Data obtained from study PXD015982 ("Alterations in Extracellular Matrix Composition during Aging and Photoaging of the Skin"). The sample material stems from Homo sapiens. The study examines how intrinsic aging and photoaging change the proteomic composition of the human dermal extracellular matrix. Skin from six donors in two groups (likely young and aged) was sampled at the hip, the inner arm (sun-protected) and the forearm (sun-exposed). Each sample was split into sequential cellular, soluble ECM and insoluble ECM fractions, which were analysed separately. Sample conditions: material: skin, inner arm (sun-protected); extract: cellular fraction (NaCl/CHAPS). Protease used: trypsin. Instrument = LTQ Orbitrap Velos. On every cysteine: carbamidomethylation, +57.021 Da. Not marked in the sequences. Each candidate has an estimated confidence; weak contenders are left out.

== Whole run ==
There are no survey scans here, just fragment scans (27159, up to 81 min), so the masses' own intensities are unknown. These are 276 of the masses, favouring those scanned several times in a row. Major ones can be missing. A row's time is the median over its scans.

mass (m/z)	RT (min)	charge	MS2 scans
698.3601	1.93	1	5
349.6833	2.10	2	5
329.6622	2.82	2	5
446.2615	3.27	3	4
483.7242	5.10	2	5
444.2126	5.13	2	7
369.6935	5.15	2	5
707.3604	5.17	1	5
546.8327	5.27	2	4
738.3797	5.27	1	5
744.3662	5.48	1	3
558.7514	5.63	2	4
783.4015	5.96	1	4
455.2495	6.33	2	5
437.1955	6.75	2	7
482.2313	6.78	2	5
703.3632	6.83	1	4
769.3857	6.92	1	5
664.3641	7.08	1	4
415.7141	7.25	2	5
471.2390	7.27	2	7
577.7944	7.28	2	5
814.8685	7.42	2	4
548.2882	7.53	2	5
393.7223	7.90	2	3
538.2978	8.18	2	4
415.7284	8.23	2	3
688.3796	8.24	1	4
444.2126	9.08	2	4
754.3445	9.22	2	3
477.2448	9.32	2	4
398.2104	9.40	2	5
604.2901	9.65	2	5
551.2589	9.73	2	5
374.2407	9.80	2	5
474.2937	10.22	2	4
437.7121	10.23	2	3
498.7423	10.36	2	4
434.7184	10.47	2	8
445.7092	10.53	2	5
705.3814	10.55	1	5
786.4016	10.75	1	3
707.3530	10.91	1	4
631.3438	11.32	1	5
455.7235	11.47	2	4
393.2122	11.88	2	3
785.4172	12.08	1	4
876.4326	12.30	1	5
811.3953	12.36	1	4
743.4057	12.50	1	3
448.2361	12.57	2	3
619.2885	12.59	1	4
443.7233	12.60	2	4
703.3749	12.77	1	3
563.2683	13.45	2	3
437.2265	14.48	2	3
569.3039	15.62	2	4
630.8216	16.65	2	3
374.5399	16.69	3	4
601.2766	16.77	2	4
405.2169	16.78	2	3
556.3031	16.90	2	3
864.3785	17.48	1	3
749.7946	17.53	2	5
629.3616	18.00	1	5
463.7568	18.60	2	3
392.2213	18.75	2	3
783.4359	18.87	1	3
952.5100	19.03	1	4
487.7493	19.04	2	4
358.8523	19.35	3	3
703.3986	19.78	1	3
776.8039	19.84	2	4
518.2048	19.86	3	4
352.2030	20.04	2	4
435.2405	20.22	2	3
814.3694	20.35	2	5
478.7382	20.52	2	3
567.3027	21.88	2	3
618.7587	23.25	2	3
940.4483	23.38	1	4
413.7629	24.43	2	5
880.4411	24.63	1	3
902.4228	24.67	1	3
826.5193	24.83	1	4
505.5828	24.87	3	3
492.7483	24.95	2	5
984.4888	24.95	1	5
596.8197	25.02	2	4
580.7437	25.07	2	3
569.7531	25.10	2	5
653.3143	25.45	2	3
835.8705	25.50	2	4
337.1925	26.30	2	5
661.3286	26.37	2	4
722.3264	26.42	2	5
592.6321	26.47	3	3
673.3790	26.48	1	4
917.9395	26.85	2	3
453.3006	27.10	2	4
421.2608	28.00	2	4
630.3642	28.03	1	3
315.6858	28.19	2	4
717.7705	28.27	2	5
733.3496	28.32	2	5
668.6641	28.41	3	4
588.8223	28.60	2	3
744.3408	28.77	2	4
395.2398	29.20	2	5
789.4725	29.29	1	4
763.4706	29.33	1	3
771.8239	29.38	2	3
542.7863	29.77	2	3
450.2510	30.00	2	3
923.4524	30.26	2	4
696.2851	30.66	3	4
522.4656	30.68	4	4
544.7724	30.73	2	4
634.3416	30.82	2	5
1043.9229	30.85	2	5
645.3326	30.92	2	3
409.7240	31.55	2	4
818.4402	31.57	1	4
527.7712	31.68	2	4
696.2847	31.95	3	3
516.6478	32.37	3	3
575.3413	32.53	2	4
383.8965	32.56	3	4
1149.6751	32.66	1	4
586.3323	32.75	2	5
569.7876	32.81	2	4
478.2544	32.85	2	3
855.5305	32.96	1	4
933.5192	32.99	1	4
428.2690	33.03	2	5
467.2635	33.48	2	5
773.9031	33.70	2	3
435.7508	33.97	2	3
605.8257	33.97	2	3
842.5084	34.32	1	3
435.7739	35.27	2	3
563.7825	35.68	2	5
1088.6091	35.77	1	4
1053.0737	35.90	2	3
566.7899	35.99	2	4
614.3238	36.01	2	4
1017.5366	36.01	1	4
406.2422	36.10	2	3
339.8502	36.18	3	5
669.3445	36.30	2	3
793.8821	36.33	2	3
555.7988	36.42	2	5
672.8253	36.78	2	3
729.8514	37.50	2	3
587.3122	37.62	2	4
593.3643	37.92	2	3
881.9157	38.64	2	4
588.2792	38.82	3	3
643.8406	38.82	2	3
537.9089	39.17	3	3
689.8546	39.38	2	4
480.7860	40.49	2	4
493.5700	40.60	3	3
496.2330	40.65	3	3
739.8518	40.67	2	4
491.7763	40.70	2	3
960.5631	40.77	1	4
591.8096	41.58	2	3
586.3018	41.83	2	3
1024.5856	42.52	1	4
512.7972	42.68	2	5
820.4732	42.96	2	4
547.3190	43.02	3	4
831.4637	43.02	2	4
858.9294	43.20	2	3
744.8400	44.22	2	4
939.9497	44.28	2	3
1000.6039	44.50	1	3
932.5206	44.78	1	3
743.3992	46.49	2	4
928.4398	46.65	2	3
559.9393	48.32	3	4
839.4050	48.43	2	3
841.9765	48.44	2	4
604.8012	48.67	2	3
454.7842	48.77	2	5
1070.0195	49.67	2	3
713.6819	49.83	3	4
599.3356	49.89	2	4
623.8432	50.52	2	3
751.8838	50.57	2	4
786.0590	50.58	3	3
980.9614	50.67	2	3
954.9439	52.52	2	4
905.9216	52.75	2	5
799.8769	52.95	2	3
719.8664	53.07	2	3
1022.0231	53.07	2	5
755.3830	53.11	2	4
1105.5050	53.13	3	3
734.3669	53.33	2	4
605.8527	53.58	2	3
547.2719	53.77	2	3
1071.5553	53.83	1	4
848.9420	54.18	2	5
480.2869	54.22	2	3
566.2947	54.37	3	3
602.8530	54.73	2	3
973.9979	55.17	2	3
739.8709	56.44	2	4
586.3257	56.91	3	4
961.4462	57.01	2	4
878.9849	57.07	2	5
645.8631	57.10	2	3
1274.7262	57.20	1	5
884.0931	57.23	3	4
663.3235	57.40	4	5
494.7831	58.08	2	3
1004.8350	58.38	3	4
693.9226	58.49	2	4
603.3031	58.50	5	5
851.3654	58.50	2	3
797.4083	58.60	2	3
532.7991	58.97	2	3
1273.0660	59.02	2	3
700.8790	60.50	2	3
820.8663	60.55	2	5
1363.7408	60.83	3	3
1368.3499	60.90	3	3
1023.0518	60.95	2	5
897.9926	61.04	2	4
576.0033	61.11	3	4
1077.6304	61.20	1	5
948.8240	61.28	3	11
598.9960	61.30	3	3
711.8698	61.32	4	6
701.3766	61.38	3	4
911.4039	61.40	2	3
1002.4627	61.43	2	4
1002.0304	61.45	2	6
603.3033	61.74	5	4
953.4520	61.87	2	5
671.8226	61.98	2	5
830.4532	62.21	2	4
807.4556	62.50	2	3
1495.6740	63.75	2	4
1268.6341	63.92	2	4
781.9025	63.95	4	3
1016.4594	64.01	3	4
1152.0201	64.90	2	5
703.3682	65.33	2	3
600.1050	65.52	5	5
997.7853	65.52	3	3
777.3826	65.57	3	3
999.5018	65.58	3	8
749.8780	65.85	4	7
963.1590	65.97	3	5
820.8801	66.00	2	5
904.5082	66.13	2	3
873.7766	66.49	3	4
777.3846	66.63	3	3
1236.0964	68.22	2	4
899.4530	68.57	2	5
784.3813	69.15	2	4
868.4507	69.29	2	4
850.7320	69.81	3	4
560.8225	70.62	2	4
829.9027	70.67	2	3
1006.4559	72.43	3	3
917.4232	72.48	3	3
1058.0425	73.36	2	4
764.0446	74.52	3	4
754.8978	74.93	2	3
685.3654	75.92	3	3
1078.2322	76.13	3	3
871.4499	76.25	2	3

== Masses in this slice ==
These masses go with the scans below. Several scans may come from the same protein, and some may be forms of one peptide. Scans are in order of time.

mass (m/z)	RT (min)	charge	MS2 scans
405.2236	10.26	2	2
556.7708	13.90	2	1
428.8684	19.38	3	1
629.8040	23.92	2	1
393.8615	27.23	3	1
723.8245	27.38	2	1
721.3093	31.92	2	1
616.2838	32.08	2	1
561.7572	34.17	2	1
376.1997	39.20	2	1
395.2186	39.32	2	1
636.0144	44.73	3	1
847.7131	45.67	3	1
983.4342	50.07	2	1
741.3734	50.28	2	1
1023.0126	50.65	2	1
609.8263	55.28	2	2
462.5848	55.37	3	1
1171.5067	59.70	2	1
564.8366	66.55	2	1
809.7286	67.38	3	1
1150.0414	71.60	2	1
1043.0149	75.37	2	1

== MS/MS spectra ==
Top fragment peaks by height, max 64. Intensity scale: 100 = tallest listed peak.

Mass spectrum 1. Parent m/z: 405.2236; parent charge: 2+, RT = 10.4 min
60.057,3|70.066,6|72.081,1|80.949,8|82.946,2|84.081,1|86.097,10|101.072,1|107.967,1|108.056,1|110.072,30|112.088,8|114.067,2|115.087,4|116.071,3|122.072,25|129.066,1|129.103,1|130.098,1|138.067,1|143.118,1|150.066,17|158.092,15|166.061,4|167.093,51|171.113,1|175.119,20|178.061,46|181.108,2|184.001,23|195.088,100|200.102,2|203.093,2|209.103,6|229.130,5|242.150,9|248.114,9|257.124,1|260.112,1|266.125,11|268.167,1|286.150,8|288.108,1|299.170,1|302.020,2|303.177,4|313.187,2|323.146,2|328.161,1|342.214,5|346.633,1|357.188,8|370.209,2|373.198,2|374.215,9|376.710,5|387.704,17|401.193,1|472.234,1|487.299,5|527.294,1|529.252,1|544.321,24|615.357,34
Plausible peptides:
#1 GHAGLAGAR | very high
From: Collagen alpha-2(I) chain (COL1A2, P08123)
Peak identities: y1+ at 175.119; y3+ at 303.177; y4+ at 374.215; y5+ at 487.299; y6+ at 544.321; y7+ at 615.357; y8++ at 376.710; b2+ at 195.088; b3+ at 266.125; b4+ at 323.146; y1-NH3+ at 158.092; y2-NH3+ at 229.130; y3-NH3+ at 286.150; y4-NH3+ at 357.188; y6-NH3+ at 527.294; b3-H2O+ at 248.114; a2+ at 167.093; internal AG-CO at 101.072; internal AG at 129.066; internal GL-CO at 143.118; internal GL at 171.113; internal HA-CO at 181.108; internal AGA at 200.102; internal HA at 209.103; internal AGL at 242.150; internal GLAG at 299.170; internal AGLA at 313.187; immonium L/I at 86.097; immonium H at 110.072; immonium R-NH3 at 112.088

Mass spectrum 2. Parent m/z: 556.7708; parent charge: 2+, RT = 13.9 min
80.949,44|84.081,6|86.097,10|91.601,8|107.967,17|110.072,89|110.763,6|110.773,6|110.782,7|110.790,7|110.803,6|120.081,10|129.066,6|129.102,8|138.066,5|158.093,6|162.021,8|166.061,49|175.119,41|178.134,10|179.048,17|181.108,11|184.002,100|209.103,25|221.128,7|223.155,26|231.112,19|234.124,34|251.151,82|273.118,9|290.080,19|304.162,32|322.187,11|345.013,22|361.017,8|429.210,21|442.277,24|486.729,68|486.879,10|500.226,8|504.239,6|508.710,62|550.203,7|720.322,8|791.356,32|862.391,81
Plausible peptides:
#1 LHAASEAEER | very high
From: Protein FAM180B (FAM180B, Q6P0A1)
Peak identities: y1+ at 175.119; y2+ at 304.162; y4+ at 504.239; y6+ at 720.322; y7+ at 791.356; y8+ at 862.391; y9++ at 500.226; b2+ at 251.151; b3+ at 322.187; y1-NH3+ at 158.093; a2+ at 223.155; immonium L/I at 86.097; immonium H at 110.072

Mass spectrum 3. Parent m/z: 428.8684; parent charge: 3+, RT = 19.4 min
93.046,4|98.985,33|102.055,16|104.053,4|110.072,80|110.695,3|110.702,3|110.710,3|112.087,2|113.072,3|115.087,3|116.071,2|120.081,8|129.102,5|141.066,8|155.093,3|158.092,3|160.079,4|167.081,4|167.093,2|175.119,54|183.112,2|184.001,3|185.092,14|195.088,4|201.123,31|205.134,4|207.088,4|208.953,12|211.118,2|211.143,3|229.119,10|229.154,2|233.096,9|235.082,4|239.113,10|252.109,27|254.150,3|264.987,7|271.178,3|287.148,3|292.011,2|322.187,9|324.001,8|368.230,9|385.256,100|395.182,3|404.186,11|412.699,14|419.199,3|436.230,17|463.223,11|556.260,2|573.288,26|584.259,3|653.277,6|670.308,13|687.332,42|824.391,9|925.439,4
Plausible peptides:
#1 VEMTHNHNFR | very high
From: Heparin cofactor 2 (SERPIND1, P05546)
Peak identities: y1+ at 175.119; y2+ at 322.187; y3+ at 436.230; y4+ at 573.288; y4++ at 287.148; y5+ at 687.332; y6+ at 824.391; y6++ at 412.699; y7+ at 925.439; y7++ at 463.223; b2+ at 229.119; y1-NH3+ at 158.092; y3-NH3+ at 419.199; y4-NH3+ at 556.260; y5-NH3+ at 670.308; y6-NH3++ at 404.186; y9-H2O++ at 584.259; a2+ at 201.123; internal TH-CO at 211.118; internal MT at 233.096; internal TH at 239.113; internal HN at 252.109; immonium E at 102.055; immonium M at 104.053; immonium H at 110.072; immonium R-NH3 at 112.087; immonium F at 120.081

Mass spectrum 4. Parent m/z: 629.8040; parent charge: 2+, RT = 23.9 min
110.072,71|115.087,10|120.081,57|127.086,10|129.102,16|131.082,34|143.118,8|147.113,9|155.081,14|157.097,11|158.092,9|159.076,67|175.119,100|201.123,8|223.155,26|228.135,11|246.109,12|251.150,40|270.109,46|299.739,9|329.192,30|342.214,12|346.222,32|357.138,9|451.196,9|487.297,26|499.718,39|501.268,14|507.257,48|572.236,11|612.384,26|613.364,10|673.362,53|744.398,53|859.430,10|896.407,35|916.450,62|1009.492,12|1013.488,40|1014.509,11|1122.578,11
Plausible peptides:
#1 SASPGDAGEQAIR | very high
From: Vinculin (VCL, P18206)
Peak identities: y1+ at 175.119; y4+ at 487.297; y6+ at 673.362; y7+ at 744.398; y8+ at 859.430; y9+ at 916.450; y10+ at 1013.488; y10++ at 507.257; b2+ at 159.076; b3+ at 246.109; y1-NH3+ at 158.092; y3-NH3+ at 342.214; a2+ at 131.082; internal PG-CO at 127.086; internal PG at 155.081; internal PGD at 270.109; internal SPGD at 357.138

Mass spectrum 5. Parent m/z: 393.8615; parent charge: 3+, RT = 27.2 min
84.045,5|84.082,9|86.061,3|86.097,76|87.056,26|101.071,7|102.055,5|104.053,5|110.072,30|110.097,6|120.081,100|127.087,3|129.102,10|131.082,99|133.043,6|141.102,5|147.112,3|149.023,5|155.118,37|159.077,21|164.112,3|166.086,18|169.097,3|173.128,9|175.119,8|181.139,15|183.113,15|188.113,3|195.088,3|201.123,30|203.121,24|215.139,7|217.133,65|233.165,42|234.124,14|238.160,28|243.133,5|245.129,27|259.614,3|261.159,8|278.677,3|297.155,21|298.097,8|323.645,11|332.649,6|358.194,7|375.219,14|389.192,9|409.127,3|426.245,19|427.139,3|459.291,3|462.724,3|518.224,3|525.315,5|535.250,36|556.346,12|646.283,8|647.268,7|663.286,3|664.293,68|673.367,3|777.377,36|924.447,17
Plausible peptides:
#1 SAPFIECHGR[Label:13C(6)] | very high
From: Collagen alpha-1(IV) chain (COL4A1, P02462) (or a close relative)
Peak identities: y1+ at 181.139; y2+ at 238.160; y3+ at 375.219; y3++ at 188.113; y4+ at 535.250; y5+ at 664.293; y5++ at 332.649; y6+ at 777.377; y6++ at 389.192; y7+ at 924.447; y7++ at 462.724; b2+ at 159.077; y1-NH3+ at 164.112; y3-NH3+ at 358.194; y4-NH3+ at 518.224; y4-NH3++ at 259.614; y5-H2O+ at 646.283; y5-NH3+ at 647.268; y5-H2O++ at 323.645; a2+ at 131.082; internal AP-CO at 141.102; internal AP at 169.097; internal HG at 195.088; internal IE-CO at 215.139; internal PF-CO at 217.133; internal FI-CO at 233.165; internal IE at 243.133; internal PF at 245.129; internal FI at 261.159; internal CH at 298.097; internal ECH-H2O at 409.127; internal ECH at 427.139; immonium E-H2O at 84.045; immonium L/I at 86.097; immonium E at 102.055; immonium H at 110.072; immonium F at 120.081; immonium C(cam) at 133.043

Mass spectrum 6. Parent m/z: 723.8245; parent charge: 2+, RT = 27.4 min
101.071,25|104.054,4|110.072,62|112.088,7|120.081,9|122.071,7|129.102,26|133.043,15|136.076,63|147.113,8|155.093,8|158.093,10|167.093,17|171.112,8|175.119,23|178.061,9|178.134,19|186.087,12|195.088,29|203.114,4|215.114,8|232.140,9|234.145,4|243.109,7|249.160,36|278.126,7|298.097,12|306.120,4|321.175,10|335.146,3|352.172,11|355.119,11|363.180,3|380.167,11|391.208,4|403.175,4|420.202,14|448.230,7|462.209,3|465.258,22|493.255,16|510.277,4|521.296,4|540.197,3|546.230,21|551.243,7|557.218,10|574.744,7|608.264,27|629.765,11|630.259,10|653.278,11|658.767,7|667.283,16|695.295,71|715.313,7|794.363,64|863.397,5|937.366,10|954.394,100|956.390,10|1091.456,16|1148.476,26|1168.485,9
Plausible peptides:
#1 IGQGHCVSGMGMGR | very high
From: Fibrillin-1 (FBN1, P35555)
Peak identities: y1+ at 175.119; y2+ at 232.140; y3+ at 363.180; y4+ at 420.202; y5+ at 551.243; y6+ at 608.264; y7+ at 695.295; y8+ at 794.363; y9+ at 954.394; y10+ at 1091.456; y10++ at 546.230; y11+ at 1148.476; y11++ at 574.744; y13++ at 667.283; b2+ at 171.112; b5+ at 493.255; b6+ at 653.278; y1-NH3+ at 158.093; y2-NH3+ at 215.114; y4-NH3+ at 403.175; y9-NH3+ at 937.366; y12-H2O++ at 629.765; y12-NH3++ at 630.259; y13-NH3++ at 658.767; a5+ at 465.258; prec-NH3++ at 715.313; internal GH-CO at 167.093; internal GQ at 186.087; internal GH at 195.088; internal GQG at 243.109; internal HC at 298.097; internal GHC at 355.119; internal GQGH at 380.167; immonium Q at 101.071; immonium M at 104.054; immonium H at 110.072; immonium R-NH3 at 112.088; immonium C(cam) at 133.043

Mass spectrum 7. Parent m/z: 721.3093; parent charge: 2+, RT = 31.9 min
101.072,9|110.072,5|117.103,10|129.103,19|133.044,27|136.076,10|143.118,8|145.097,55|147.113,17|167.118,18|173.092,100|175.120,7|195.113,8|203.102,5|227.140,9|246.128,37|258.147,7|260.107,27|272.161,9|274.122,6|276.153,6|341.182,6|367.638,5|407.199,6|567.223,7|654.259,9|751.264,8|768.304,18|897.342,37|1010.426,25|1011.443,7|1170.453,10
Plausible peptides:
#1 TAVCIENSCMEK | very high
From: Periostin (POSTN, Q15063)
Peak identities: y1+ at 147.113; y2+ at 276.153; y3+ at 407.199; y4+ at 567.223; y5+ at 654.259; y6+ at 768.304; y7+ at 897.342; y8+ at 1010.426; y9+ at 1170.453; b2+ at 173.092; b3+ at 272.161; y1-H2O+ at 129.103; y2-H2O+ at 258.147; y6-NH3+ at 751.264; a2+ at 145.097; internal CI-CO at 246.128; internal VC at 260.107; internal CI at 274.122; immonium C(cam) at 133.044

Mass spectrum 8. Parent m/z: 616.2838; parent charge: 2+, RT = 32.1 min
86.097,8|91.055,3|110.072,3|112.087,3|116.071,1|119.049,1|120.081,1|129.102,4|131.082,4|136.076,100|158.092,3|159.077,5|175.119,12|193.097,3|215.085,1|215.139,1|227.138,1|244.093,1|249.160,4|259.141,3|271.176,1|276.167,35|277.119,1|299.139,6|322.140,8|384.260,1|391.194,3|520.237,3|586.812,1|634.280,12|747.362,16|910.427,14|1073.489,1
Plausible peptides:
#1 TGYYLNEDTR | very high
From: Fibrillin-1 (FBN1, P35555)
Peak identities: y1+ at 175.119; y2+ at 276.167; y3+ at 391.194; y4+ at 520.237; y5+ at 634.280; y6+ at 747.362; y7+ at 910.427; y8+ at 1073.489; b2+ at 159.077; b3+ at 322.140; y1-NH3+ at 158.092; y2-NH3+ at 259.141; a2+ at 131.082; internal NE at 244.093; immonium L/I at 86.097; immonium R-NH3 at 112.087; immonium Y at 136.076

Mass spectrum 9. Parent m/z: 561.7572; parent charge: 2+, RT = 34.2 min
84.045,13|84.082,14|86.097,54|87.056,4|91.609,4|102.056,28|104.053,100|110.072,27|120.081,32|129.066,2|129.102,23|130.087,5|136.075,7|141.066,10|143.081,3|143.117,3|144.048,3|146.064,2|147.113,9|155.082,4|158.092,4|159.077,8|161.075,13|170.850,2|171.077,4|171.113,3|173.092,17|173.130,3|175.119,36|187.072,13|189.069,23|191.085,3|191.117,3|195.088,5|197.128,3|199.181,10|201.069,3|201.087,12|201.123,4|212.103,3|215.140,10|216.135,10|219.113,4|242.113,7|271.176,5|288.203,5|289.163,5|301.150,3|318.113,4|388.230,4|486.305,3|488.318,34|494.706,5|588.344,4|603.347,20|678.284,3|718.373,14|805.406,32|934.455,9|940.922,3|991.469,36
Plausible peptides:
#1 MGESDDSILR | very high
From: Small ribosomal subunit protein eS21 (RPS21, P63220)
Peak identities: y1+ at 175.119; y2+ at 288.203; y4+ at 488.318; y5+ at 603.347; y6+ at 718.373; y7+ at 805.406; y8+ at 934.455; y9+ at 991.469; b2+ at 189.069; b3+ at 318.113; y1-NH3+ at 158.092; y2-NH3+ at 271.176; a2+ at 161.075; internal GE-CO at 159.077; internal SI-CO at 173.130; internal GE at 187.072; internal SI at 201.123; immonium E-H2O at 84.045; immonium L/I at 86.097; immonium E at 102.056; immonium M at 104.053

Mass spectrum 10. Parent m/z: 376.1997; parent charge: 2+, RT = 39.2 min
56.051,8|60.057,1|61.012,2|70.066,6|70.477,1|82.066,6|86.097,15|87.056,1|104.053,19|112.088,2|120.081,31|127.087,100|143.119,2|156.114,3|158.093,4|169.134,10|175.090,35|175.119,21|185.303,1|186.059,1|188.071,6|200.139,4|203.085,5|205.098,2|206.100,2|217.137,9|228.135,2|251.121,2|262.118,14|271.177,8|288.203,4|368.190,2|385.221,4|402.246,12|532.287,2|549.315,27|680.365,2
Plausible peptides:
#1 GFGAMLR | moderate
From: Partitioning defective 3 homolog B (PARD3B, Q8TEW8), if the peptide is right
Peak identities: y1+ at 175.119; y2+ at 288.203; b2+ at 205.098; b3+ at 262.118; y1-NH3+ at 158.093; y2-NH3+ at 271.177; immonium L/I at 86.097; immonium M at 104.053; immonium R-NH3 at 112.088; immonium F at 120.081

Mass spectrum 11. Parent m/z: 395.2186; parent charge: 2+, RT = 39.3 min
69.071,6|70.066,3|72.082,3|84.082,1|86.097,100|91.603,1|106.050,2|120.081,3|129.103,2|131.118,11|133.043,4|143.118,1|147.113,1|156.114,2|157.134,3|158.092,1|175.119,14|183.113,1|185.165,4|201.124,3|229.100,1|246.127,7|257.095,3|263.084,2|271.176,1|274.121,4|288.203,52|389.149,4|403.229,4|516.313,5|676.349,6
Plausible peptides:
#1 MAALDLR | high
From: Vacuolar ATPase assembly protein VMA22 (VMA22, Q96NT0)
Peak identities: y1+ at 175.119; y2+ at 288.203; y3+ at 403.229; y4+ at 516.313; b3+ at 274.121; y1-NH3+ at 158.092; y2-NH3+ at 271.176; a3+ at 246.127; immonium L/I at 86.097

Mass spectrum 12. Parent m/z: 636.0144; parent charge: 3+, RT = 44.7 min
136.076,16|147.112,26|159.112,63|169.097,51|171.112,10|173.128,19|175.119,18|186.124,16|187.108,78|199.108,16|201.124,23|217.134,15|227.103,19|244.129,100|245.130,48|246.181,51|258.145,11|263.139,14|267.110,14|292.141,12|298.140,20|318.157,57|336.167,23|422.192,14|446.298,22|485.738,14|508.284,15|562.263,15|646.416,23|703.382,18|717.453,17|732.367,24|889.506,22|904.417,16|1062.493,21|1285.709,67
Plausible peptides:
#1 VSVPTHPEAVGDASLTVVK | very high
From: Versican core protein (VCAN, P13611)
Peak identities: y1+ at 147.112; y2+ at 246.181; y3++ at 173.128; y4+ at 446.298; y6+ at 646.416; y7+ at 717.453; y9+ at 889.506; y13+ at 1285.709; b2+ at 187.108; y14-NH3++ at 703.382; b2-H2O+ at 169.097; a2+ at 159.112; internal AV at 171.112; internal PT at 199.108; internal SL at 201.124; internal PE at 227.103; internal PEA at 298.140; internal PTH-H2O at 318.157; internal PTH at 336.167; internal PTHPE at 562.263

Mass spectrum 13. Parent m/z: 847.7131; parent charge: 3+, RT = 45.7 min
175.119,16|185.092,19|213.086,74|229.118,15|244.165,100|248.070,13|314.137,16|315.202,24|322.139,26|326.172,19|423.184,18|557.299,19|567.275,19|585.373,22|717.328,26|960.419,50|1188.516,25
Plausible peptides:
#1 TGYTPDITGTSCVDLNECNQAPK | high
From: Fibrillin-1 (FBN1, P35555)
Peak identities: y2+ at 244.165; y3+ at 315.202; y5+ at 557.299; y6+ at 717.328; y8+ at 960.419; y10+ at 1188.516; b3+ at 322.139; b4+ at 423.184; internal PD-CO at 185.092; internal PD at 213.086; internal DI at 229.118; internal SC at 248.070; internal PDI at 326.172

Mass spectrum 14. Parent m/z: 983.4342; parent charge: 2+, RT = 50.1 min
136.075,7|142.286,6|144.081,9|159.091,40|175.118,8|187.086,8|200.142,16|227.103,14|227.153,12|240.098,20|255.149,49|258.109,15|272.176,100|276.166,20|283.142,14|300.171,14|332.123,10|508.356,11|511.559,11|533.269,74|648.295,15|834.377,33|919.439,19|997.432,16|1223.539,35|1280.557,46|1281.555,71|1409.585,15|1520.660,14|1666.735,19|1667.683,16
Plausible peptides:
#1 WIEQEGPEYWDQETR | very high
From: HLA class I histocompatibility antigen, A alpha chain (HLA-A, P04439)
Peak identities: y1+ at 175.118; y2+ at 276.166; y4+ at 533.269; y5+ at 648.295; y6+ at 834.377; y7+ at 997.432; y9+ at 1223.539; y10+ at 1280.557; y11+ at 1409.585; b2+ at 300.171; a2+ at 272.176; internal PE at 227.103; internal EQ-H2O at 240.098; internal EQ at 258.109; immonium Y at 136.075; immonium W at 159.091; y10+ isotope at 1281.555

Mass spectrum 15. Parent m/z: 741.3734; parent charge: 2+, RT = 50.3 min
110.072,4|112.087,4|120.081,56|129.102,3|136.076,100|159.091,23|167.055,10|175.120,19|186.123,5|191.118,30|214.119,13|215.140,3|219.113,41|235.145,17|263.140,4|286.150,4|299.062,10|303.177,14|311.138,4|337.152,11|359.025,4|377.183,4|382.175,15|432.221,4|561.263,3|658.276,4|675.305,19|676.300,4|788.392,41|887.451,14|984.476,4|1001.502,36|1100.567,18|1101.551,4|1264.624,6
Plausible peptides:
#1 AFYVNVLNEEQR | very high
From: Catalase (CAT, P04040)
Peak identities: y1+ at 175.120; y2+ at 303.177; y3+ at 432.221; y4+ at 561.263; y5+ at 675.305; y6+ at 788.392; y7+ at 887.451; y8+ at 1001.502; y9+ at 1100.567; b2+ at 219.113; b3+ at 382.175; y2-NH3+ at 286.150; y5-NH3+ at 658.276; y8-NH3+ at 984.476; a2+ at 191.118; internal VN-CO at 186.123; internal VN at 214.119; internal YV-CO at 235.145; internal YV at 263.140; internal FY at 311.138; internal YVN at 377.183; immonium R-NH3 at 112.087; immonium F at 120.081; immonium Y at 136.076

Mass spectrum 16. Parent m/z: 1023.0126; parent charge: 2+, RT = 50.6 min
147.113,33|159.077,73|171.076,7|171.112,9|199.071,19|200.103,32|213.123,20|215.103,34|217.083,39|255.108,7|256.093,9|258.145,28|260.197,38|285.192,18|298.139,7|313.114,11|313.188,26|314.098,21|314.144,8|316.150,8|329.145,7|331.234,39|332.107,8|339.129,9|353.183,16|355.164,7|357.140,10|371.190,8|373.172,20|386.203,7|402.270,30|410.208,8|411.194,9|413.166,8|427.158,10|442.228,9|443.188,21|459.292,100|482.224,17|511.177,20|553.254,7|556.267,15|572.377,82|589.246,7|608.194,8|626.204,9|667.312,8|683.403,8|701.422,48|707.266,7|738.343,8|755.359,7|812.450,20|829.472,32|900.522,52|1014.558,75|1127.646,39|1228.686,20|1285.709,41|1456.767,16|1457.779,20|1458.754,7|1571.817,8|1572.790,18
Plausible peptides:
#1 SAVDTDGNGTINAQELGAALK | very high
From: Calmodulin-like protein 5 (CALML5, Q9NZT1)
Peak identities: y1+ at 147.113; y2+ at 260.197; y3+ at 331.234; y4+ at 402.270; y5+ at 459.292; y6+ at 572.377; y7+ at 701.422; y8+ at 829.472; y9+ at 900.522; y10+ at 1014.558; y11+ at 1127.646; y12+ at 1228.686; y13+ at 1285.709; y15+ at 1456.767; y16+ at 1571.817; b2+ at 159.077; b3+ at 258.145; b4+ at 373.172; b6+ at 589.246; y7-H2O+ at 683.403; y8-NH3+ at 812.450; b4-H2O+ at 355.164; internal AV at 171.112; internal DT-H2O at 199.071; internal AQ at 200.103; internal VD at 215.103; internal DT at 217.083; internal VDT-H2O at 298.139; internal LGAA at 313.188; internal DTD-H2O at 314.098; internal NAQ at 314.144; internal VDT at 316.150; internal AQE at 329.145; internal DTD at 332.107; internal QEL-H2O at 353.183; internal QEL at 371.190; internal NGTI at 386.203; internal AQEL at 442.228; internal NAQE at 443.188; y15+ isotope at 1457.779

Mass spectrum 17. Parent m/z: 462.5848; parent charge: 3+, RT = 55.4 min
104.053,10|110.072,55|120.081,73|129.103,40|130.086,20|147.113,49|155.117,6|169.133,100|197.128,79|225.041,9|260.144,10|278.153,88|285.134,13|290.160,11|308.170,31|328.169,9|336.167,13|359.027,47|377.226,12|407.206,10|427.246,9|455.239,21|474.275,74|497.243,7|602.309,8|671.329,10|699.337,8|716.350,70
Plausible peptides:
#1 GLHFFNPVPVMK | very high
From: Hydroxyacyl-coenzyme A dehydrogenase, mitochondrial (HADH, Q16836)
Peak identities: y1+ at 147.113; y2+ at 278.153; y3+ at 377.226; y4+ at 474.275; b3+ at 308.170; b4+ at 455.239; b5+ at 602.309; b6+ at 716.350; b7++ at 407.206; y1-H2O+ at 129.103; y1-NH3+ at 130.086; y2-H2O+ at 260.144; b3-H2O+ at 290.160; a4+ at 427.246; internal PV-CO at 169.133; internal PV at 197.128; internal HF at 285.134; internal PVM at 328.169; immonium M at 104.053; immonium H at 110.072; immonium F at 120.081

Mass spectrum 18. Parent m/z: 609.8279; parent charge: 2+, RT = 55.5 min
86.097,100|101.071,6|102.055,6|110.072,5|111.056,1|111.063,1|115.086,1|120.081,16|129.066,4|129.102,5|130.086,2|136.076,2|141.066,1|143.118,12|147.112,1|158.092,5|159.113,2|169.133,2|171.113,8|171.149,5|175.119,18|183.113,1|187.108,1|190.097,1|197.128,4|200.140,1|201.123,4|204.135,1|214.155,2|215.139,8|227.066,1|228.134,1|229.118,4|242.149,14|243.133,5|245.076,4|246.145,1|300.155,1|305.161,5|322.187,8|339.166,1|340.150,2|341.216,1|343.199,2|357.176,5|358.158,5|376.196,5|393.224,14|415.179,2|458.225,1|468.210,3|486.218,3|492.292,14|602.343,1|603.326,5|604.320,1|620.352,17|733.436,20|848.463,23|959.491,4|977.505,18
Plausible peptides:
#1 AGLEDLQVAFR | very high
From: Calmodulin-like protein 5 (CALML5, Q9NZT1)
Peak identities: y1+ at 175.119; y2+ at 322.187; y3+ at 393.224; y4+ at 492.292; y5+ at 620.352; y6+ at 733.436; y7+ at 848.463; y8+ at 977.505; b2+ at 129.066; b3+ at 242.149; b5+ at 486.218; y1-NH3+ at 158.092; y2-NH3+ at 305.161; y3-NH3+ at 376.196; y5-NH3+ at 603.326; y8-H2O+ at 959.491; b2-H2O+ at 111.056; b5-H2O+ at 468.210; a2+ at 101.071; a3+ at 214.155; a5+ at 458.225; internal GL-CO at 143.118; internal GL at 171.113; internal QV-CO at 200.140; internal DL-CO at 201.123; internal LE-CO at 215.139; internal ED-H2O at 227.066; internal QV at 228.134; internal DL at 229.118; internal LE at 243.133; internal ED at 245.076; internal GLE at 300.155; internal LQV at 341.216; internal DLQ at 357.176; internal GLED at 415.179; immonium L/I at 86.097; immonium E at 102.055; immonium F at 120.081

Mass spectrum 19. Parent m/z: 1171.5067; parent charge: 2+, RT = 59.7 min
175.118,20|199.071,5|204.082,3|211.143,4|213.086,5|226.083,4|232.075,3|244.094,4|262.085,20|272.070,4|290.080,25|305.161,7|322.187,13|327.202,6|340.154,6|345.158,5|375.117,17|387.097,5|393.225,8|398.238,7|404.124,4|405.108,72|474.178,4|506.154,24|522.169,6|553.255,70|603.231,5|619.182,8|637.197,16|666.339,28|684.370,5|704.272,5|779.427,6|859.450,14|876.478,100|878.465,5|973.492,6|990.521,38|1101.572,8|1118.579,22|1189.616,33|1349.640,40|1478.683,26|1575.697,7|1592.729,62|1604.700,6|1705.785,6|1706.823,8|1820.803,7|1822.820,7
Plausible peptides:
#1 MTCEDINECAQNPLLCAFR | very high
From: Fibrillin-1 (FBN1, P35555)
Peak identities: y1+ at 175.118; y2+ at 322.187; y3+ at 393.225; y4+ at 553.255; y5+ at 666.339; y6+ at 779.427; y7+ at 876.478; y8+ at 990.521; y9+ at 1118.579; y10+ at 1189.616; y11+ at 1349.640; y12+ at 1478.683; y13+ at 1592.729; b4+ at 522.169; b5+ at 637.197; y2-NH3+ at 305.161; y7-NH3+ at 859.450; y8-NH3+ at 973.492; y13-NH3+ at 1575.697; b3-H2O+ at 375.117; b5-H2O+ at 619.182; internal CA-CO at 204.082; internal PL at 211.143; internal NE-H2O at 226.083; internal CA at 232.075; internal NE at 244.094; internal TC at 262.085; internal CE-H2O at 272.070; internal CE at 290.080; internal LCA at 345.158; internal CED-H2O at 387.097; internal NEC at 404.124; internal CED at 405.108; internal CAQN at 474.178; internal TCED at 506.154

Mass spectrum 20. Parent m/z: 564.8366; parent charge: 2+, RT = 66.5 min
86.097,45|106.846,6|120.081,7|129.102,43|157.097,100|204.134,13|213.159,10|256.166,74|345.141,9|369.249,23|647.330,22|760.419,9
Plausible peptides:
#1 [Carbamyl]-LVLLGESAVGK | high
From: Ras-related protein Rab-5B (RAB5B, P61020) (or a close relative)
Peak identities: y2+ at 204.134; y7+ at 647.330; y8+ at 760.419; b1+ at 157.097; b2+ at 256.166; b3+ at 369.249; a1+ at 129.102; internal VL at 213.159; internal GESA at 345.141; immonium L/I at 86.097

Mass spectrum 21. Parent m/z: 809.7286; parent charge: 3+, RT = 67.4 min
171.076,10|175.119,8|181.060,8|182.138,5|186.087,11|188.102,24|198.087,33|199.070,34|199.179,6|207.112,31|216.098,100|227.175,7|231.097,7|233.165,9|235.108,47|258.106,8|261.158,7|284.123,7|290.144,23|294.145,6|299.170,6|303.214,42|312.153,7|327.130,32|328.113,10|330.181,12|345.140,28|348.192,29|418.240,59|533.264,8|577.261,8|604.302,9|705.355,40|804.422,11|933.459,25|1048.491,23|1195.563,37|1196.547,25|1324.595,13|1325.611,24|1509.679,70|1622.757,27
Plausible peptides:
#1 NTEISFILGQEFDEVTADDRK | very high
From: Fatty acid-binding protein, adipocyte (FABP4, P15090)
Peak identities: y2+ at 303.214; y3+ at 418.240; y4+ at 533.264; y5+ at 604.302; y6+ at 705.355; y7+ at 804.422; y8+ at 933.459; y9+ at 1048.491; y10+ at 1195.563; y11+ at 1324.595; y13+ at 1509.679; y14+ at 1622.757; b2+ at 216.098; b3+ at 345.140; y5-NH3++ at 294.145; b2-H2O+ at 198.087; b2-NH3+ at 199.070; b3-H2O+ at 327.130; b3-NH3+ at 328.113; a2+ at 188.102; internal GQ at 186.087; internal IL-CO at 199.179; internal SF-CO at 207.112; internal IL at 227.175; internal TE at 231.097; internal FI-CO at 233.165; internal SF at 235.108; internal QE at 258.106; internal FI at 261.158; internal LGQ at 299.170; internal ISF-H2O at 330.181; internal ISF at 348.192

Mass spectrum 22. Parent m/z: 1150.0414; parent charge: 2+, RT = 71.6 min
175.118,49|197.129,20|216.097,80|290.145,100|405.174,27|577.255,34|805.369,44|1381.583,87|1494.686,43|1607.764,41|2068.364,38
Compared with scan 21, the neutral mass is about 128.10 Da lighter. Recurring here: that scan's b2+. Moved by the same mass: scan 21's y2+ to 175.118 (y1+ here), y3+ to 290.145 (y2+ here), y4+ to 405.174 (y3+ here), y6+ to 577.255 (y5+ here), y8+ to 805.369 (y7+ here).
Plausible peptides:
#1 NTEISFILGQEFDEVTADDR | high
From: Fatty acid-binding protein, adipocyte (FABP4, P15090)
Peak identities: y1+ at 175.118; y2+ at 290.145; y3+ at 405.174; y5+ at 577.255; y7+ at 805.369; y12+ at 1381.583; y14+ at 1607.764; b2+ at 216.097; b13+ at 1494.686

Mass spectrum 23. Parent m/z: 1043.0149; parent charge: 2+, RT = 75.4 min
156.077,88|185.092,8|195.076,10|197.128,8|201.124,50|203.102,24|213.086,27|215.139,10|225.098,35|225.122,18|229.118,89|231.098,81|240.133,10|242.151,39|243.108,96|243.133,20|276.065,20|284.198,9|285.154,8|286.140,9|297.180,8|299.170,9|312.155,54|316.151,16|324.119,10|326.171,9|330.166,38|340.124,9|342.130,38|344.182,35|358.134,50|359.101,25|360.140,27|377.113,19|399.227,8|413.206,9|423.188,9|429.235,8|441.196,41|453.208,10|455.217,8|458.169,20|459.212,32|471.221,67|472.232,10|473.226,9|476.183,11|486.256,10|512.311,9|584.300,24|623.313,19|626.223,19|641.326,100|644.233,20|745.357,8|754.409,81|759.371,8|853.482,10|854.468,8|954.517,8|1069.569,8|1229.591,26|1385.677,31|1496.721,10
Plausible peptides:
#1 VETELQGVCDTVLGLLDSH | very high
From: 14-3-3 protein sigma (SFN, P31947)
Peak identities: y1+ at 156.077; y2+ at 243.108; y3+ at 358.134; y4+ at 471.221; y5+ at 584.300; y6+ at 641.326; y7+ at 754.409; y8+ at 853.482; y9+ at 954.517; y10+ at 1069.569; y11+ at 1229.591; y13+ at 1385.677; b2+ at 229.118; b3+ at 330.166; b4+ at 459.212; y2-H2O+ at 225.098; y3-H2O+ at 340.124; y4-H2O+ at 453.208; y6-H2O+ at 623.313; y14-NH3+ at 1496.721; b3-H2O+ at 312.155; b4-H2O+ at 441.196; a2+ at 201.124; internal ET-CO at 203.102; internal ET-H2O at 213.086; internal EL-CO at 215.139; internal EL-H2O at 225.122; internal ET at 231.098; internal LQ at 242.151; internal EL at 243.133; internal CD at 276.065; internal LGL at 284.198; internal QGV at 285.154; internal LQG at 299.170; internal DTV at 316.151; internal TEL-H2O at 326.171; internal ETE-H2O at 342.130; internal TEL at 344.182; internal CDT-H2O at 359.101; internal ETE at 360.140; internal CDT at 377.113; internal GLLD at 399.227; internal DTVL at 429.235; internal ETEL at 473.226; internal VCDT at 476.183

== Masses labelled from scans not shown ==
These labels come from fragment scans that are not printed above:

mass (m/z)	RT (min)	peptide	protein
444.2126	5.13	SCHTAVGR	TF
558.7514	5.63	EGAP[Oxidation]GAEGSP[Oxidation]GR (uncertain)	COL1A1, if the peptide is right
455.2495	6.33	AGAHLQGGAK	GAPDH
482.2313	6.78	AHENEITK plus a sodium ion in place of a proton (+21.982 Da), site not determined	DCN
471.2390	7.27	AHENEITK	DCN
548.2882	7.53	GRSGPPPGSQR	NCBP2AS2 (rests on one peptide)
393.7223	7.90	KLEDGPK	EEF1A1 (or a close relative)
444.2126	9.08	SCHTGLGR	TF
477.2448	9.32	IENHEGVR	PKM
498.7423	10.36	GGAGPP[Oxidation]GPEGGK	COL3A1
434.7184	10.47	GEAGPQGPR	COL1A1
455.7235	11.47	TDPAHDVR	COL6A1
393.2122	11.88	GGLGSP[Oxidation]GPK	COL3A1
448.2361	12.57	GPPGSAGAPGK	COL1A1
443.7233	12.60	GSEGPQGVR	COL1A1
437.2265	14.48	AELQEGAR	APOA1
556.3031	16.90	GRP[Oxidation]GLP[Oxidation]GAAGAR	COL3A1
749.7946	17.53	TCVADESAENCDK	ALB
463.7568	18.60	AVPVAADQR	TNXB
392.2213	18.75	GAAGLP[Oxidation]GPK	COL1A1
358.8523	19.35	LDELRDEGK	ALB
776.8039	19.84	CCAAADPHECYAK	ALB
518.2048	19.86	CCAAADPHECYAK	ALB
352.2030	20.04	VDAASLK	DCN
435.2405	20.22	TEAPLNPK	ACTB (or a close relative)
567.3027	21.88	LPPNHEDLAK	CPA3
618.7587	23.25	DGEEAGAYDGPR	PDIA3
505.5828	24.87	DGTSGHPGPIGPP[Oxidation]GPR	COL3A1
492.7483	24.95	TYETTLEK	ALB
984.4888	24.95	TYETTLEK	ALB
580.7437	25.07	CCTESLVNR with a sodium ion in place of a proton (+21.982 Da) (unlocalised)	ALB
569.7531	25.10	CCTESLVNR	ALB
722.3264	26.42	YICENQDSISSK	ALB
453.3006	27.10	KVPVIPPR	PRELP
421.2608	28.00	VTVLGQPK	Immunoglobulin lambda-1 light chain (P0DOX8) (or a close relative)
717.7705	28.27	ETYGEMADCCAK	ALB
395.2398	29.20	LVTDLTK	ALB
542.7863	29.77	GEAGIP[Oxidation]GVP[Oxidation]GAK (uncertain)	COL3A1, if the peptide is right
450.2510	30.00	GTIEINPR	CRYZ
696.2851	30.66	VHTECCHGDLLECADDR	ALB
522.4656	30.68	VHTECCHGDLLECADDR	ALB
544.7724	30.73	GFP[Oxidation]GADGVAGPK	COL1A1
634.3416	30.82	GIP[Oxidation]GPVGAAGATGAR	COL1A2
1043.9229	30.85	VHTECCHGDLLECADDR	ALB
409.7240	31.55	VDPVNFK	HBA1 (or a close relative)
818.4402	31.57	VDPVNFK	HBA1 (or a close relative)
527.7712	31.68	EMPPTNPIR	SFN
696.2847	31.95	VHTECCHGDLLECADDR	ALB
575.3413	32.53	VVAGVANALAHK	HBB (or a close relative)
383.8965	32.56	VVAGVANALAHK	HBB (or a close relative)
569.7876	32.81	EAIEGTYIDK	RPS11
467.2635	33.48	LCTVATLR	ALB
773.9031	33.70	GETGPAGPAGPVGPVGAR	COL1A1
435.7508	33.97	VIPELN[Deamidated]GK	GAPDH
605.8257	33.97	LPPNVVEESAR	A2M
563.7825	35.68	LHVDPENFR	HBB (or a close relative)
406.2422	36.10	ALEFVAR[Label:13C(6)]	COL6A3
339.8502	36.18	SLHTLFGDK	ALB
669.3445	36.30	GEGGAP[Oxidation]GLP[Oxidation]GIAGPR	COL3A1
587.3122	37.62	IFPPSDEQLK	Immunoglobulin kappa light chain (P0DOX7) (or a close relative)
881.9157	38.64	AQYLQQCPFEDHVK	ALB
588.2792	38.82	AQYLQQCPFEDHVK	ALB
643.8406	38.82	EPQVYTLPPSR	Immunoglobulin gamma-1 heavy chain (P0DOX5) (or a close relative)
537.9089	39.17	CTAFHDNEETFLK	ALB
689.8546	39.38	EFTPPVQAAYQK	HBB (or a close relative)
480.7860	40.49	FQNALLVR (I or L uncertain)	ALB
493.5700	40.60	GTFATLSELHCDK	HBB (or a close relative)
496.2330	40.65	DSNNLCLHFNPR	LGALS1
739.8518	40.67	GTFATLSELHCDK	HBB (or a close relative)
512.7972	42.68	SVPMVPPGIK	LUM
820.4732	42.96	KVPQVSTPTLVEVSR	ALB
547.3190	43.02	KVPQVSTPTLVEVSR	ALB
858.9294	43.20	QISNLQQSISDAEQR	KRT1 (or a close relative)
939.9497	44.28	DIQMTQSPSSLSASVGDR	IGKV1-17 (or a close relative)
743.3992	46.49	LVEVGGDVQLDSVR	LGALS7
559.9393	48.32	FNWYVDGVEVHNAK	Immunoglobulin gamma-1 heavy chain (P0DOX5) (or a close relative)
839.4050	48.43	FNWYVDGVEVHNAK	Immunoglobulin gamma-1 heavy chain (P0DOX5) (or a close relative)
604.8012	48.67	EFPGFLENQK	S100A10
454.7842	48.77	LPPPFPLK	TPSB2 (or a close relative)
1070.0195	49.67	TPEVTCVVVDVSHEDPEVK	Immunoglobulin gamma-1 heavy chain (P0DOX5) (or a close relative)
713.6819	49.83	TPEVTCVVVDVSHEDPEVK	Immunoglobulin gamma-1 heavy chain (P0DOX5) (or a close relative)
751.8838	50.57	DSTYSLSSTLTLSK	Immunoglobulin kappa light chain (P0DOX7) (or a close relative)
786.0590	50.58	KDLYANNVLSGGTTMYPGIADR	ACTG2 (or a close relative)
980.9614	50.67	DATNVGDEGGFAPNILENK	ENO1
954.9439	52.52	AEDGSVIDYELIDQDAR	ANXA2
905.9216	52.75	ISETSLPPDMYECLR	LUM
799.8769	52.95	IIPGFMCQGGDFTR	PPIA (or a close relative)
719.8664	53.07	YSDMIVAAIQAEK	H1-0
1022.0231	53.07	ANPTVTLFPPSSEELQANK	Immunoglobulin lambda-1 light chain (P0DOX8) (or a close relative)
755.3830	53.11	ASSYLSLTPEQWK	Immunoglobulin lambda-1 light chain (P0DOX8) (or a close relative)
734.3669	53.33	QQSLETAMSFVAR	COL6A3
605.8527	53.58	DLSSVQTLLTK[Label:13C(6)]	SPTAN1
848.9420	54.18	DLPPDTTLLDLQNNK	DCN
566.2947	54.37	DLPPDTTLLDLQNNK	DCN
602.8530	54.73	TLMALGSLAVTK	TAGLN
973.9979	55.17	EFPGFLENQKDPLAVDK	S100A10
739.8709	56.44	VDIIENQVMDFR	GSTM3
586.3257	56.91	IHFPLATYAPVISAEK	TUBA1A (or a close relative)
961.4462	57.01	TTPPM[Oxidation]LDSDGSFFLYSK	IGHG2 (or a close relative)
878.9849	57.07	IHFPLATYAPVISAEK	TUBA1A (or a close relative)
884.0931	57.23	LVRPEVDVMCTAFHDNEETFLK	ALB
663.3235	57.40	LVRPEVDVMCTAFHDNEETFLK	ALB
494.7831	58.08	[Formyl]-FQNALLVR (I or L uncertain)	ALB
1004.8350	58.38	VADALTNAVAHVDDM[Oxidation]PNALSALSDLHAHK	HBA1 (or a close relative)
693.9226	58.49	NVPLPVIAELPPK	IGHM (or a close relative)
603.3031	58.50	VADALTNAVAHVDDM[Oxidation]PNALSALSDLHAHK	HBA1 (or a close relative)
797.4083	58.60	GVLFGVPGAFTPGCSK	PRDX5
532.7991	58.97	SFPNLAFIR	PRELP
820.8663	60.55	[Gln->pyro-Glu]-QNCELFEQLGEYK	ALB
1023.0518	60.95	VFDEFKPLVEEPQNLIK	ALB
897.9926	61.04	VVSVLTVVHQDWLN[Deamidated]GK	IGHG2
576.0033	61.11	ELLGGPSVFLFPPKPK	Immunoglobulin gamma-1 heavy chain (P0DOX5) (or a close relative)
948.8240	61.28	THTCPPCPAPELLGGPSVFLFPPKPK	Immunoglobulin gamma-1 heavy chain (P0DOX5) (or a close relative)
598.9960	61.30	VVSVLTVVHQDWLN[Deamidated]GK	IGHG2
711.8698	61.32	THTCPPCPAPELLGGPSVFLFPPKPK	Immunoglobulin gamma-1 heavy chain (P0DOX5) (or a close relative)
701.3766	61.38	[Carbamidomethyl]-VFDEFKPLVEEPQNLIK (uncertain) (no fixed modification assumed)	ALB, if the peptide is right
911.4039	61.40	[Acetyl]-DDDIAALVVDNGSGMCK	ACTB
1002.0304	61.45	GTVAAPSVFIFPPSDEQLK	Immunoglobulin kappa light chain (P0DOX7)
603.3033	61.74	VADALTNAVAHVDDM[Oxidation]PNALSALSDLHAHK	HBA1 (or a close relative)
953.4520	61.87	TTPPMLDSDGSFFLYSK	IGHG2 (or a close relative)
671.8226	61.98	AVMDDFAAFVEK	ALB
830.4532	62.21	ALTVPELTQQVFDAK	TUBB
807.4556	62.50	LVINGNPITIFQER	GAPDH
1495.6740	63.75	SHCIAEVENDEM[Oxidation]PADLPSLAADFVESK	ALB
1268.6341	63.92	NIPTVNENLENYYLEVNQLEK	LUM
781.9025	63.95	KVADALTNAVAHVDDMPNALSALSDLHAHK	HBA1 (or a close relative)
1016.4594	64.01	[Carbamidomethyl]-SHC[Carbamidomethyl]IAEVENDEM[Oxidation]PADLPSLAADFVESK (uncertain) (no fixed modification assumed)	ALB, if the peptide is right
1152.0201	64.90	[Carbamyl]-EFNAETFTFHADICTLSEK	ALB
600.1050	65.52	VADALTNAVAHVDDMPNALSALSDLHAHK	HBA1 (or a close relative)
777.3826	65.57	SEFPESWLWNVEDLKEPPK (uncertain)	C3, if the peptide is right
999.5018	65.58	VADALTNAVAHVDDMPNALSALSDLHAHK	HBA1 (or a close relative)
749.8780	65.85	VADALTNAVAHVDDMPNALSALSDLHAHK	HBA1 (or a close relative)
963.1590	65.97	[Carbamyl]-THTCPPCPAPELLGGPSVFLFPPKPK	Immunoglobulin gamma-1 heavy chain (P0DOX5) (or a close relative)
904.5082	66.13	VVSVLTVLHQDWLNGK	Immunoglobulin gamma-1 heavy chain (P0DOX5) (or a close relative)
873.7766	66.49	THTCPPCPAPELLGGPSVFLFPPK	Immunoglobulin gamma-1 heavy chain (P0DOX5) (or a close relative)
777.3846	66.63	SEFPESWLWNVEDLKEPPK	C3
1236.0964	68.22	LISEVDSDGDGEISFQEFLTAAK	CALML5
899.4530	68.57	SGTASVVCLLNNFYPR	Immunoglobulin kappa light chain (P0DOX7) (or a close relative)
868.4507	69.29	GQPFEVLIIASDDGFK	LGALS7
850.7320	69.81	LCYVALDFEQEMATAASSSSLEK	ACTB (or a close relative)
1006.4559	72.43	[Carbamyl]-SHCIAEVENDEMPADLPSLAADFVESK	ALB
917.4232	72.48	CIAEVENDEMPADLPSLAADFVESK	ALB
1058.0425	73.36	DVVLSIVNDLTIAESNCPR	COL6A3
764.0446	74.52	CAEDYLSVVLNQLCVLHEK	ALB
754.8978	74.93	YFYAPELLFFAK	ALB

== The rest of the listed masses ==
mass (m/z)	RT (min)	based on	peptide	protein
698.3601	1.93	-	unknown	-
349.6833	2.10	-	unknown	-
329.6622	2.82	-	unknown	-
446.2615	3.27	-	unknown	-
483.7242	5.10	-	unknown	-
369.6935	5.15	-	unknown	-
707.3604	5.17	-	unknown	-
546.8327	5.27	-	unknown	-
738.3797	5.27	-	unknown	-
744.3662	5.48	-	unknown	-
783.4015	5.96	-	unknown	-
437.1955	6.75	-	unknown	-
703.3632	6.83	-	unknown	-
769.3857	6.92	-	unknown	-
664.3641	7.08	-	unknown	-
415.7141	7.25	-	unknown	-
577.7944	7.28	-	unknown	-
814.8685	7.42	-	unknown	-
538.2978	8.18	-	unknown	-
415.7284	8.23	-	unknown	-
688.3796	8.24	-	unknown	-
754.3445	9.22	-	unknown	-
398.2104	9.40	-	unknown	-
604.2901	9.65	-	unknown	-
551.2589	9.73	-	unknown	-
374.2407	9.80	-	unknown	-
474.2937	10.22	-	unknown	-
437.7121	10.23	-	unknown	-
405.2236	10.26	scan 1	GHAGLAGAR	COL1A2
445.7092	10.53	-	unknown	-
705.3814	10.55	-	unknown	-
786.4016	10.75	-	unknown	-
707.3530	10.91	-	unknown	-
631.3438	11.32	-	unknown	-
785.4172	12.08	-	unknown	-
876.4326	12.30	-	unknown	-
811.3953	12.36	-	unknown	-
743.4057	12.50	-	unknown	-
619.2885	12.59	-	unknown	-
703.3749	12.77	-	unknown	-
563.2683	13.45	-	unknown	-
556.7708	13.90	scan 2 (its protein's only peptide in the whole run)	LHAASEAEER	FAM180B (rests on one peptide)
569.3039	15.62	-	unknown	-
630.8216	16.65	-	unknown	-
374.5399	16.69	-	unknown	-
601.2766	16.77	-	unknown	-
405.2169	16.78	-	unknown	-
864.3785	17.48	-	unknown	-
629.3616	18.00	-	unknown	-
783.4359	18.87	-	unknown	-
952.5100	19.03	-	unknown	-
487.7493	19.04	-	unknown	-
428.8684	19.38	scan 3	VEMTHNHNFR	SERPIND1
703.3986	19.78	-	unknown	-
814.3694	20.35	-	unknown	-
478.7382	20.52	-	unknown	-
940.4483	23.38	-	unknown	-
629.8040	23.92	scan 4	SASPGDAGEQAIR	VCL
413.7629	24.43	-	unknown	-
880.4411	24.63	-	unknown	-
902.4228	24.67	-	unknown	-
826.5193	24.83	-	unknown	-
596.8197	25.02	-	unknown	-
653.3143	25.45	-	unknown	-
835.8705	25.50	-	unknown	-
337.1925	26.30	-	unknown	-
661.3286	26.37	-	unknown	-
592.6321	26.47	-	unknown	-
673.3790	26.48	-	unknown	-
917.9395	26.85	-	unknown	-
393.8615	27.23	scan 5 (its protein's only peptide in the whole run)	SAPFIECHGR[Label:13C(6)]	COL4A1 (or a close relative) (rests on one peptide)
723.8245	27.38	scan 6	IGQGHCVSGMGMGR	FBN1
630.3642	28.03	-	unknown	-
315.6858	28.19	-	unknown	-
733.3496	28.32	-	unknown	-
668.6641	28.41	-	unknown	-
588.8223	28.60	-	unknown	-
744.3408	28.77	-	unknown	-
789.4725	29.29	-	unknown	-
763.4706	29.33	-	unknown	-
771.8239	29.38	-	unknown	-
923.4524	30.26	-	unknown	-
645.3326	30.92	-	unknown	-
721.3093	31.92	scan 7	TAVCIENSCMEK	POSTN
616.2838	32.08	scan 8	TGYYLNEDTR	FBN1
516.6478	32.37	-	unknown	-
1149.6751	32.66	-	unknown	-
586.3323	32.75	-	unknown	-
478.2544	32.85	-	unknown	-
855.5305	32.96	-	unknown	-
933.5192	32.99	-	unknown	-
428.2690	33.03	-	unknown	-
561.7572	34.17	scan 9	MGESDDSILR	RPS21
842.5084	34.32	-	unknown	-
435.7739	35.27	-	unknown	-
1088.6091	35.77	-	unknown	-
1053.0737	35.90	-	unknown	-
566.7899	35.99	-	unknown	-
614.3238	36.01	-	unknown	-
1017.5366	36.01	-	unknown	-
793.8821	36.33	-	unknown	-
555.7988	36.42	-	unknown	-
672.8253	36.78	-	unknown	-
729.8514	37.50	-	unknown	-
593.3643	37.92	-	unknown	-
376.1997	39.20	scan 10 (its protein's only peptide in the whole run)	GFGAMLR (uncertain)	PARD3B, if the peptide is right (rests on one peptide)
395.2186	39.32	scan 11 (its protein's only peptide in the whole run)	MAALDLR	VMA22 (rests on one peptide)
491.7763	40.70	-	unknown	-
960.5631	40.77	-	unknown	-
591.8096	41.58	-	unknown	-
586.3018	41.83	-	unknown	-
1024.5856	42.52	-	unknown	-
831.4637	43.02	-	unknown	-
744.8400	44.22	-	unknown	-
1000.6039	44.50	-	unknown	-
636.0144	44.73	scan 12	VSVPTHPEAVGDASLTVVK	VCAN
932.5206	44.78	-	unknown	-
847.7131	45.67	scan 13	TGYTPDITGTSCVDLNECNQAPK	FBN1
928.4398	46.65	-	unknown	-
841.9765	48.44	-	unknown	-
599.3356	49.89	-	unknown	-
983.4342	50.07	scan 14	WIEQEGPEYWDQETR	HLA-A
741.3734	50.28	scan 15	AFYVNVLNEEQR	CAT
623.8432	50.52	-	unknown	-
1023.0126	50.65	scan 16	SAVDTDGNGTINAQELGAALK	CALML5
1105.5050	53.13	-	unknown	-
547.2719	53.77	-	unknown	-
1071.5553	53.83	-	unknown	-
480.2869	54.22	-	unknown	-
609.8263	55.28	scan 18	AGLEDLQVAFR	CALML5
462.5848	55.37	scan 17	GLHFFNPVPVMK	HADH
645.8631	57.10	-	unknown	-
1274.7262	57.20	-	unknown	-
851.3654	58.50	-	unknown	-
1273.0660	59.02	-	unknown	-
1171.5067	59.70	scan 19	MTCEDINECAQNPLLCAFR	FBN1
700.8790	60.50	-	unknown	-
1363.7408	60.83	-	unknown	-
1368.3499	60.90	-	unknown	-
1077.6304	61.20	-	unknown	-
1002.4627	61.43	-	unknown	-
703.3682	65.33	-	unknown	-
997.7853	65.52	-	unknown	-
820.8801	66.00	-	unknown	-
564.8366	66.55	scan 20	[Carbamyl]-LVLLGESAVGK	RAB5B (or a close relative)
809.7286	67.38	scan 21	NTEISFILGQEFDEVTADDRK	FABP4
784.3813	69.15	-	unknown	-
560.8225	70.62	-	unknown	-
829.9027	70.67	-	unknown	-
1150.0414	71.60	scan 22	NTEISFILGQEFDEVTADDR	FABP4
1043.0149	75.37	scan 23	VETELQGVCDTVLGLLDSH	SFN
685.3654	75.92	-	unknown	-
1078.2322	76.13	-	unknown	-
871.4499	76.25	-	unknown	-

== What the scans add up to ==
- Scans 6, 8, 13 and 19: 4 peptides of Fibrillin-1 (FBN1, P35555). These scans cover residues 1635-1644, 2202-2220, 2431-2453 and 2681-2694 of its 2871 residues.
- Scans 16 and 18: 2 peptides of Calmodulin-like protein 5 (CALML5, Q9NZT1). These scans cover residues 18-38 and 78-88 of its 146 residues.
- Scans 21 and 22: 2 peptides of Fatty acid-binding protein, adipocyte (FABP4, P15090). These scans cover residues 60-80 of its 132 residues.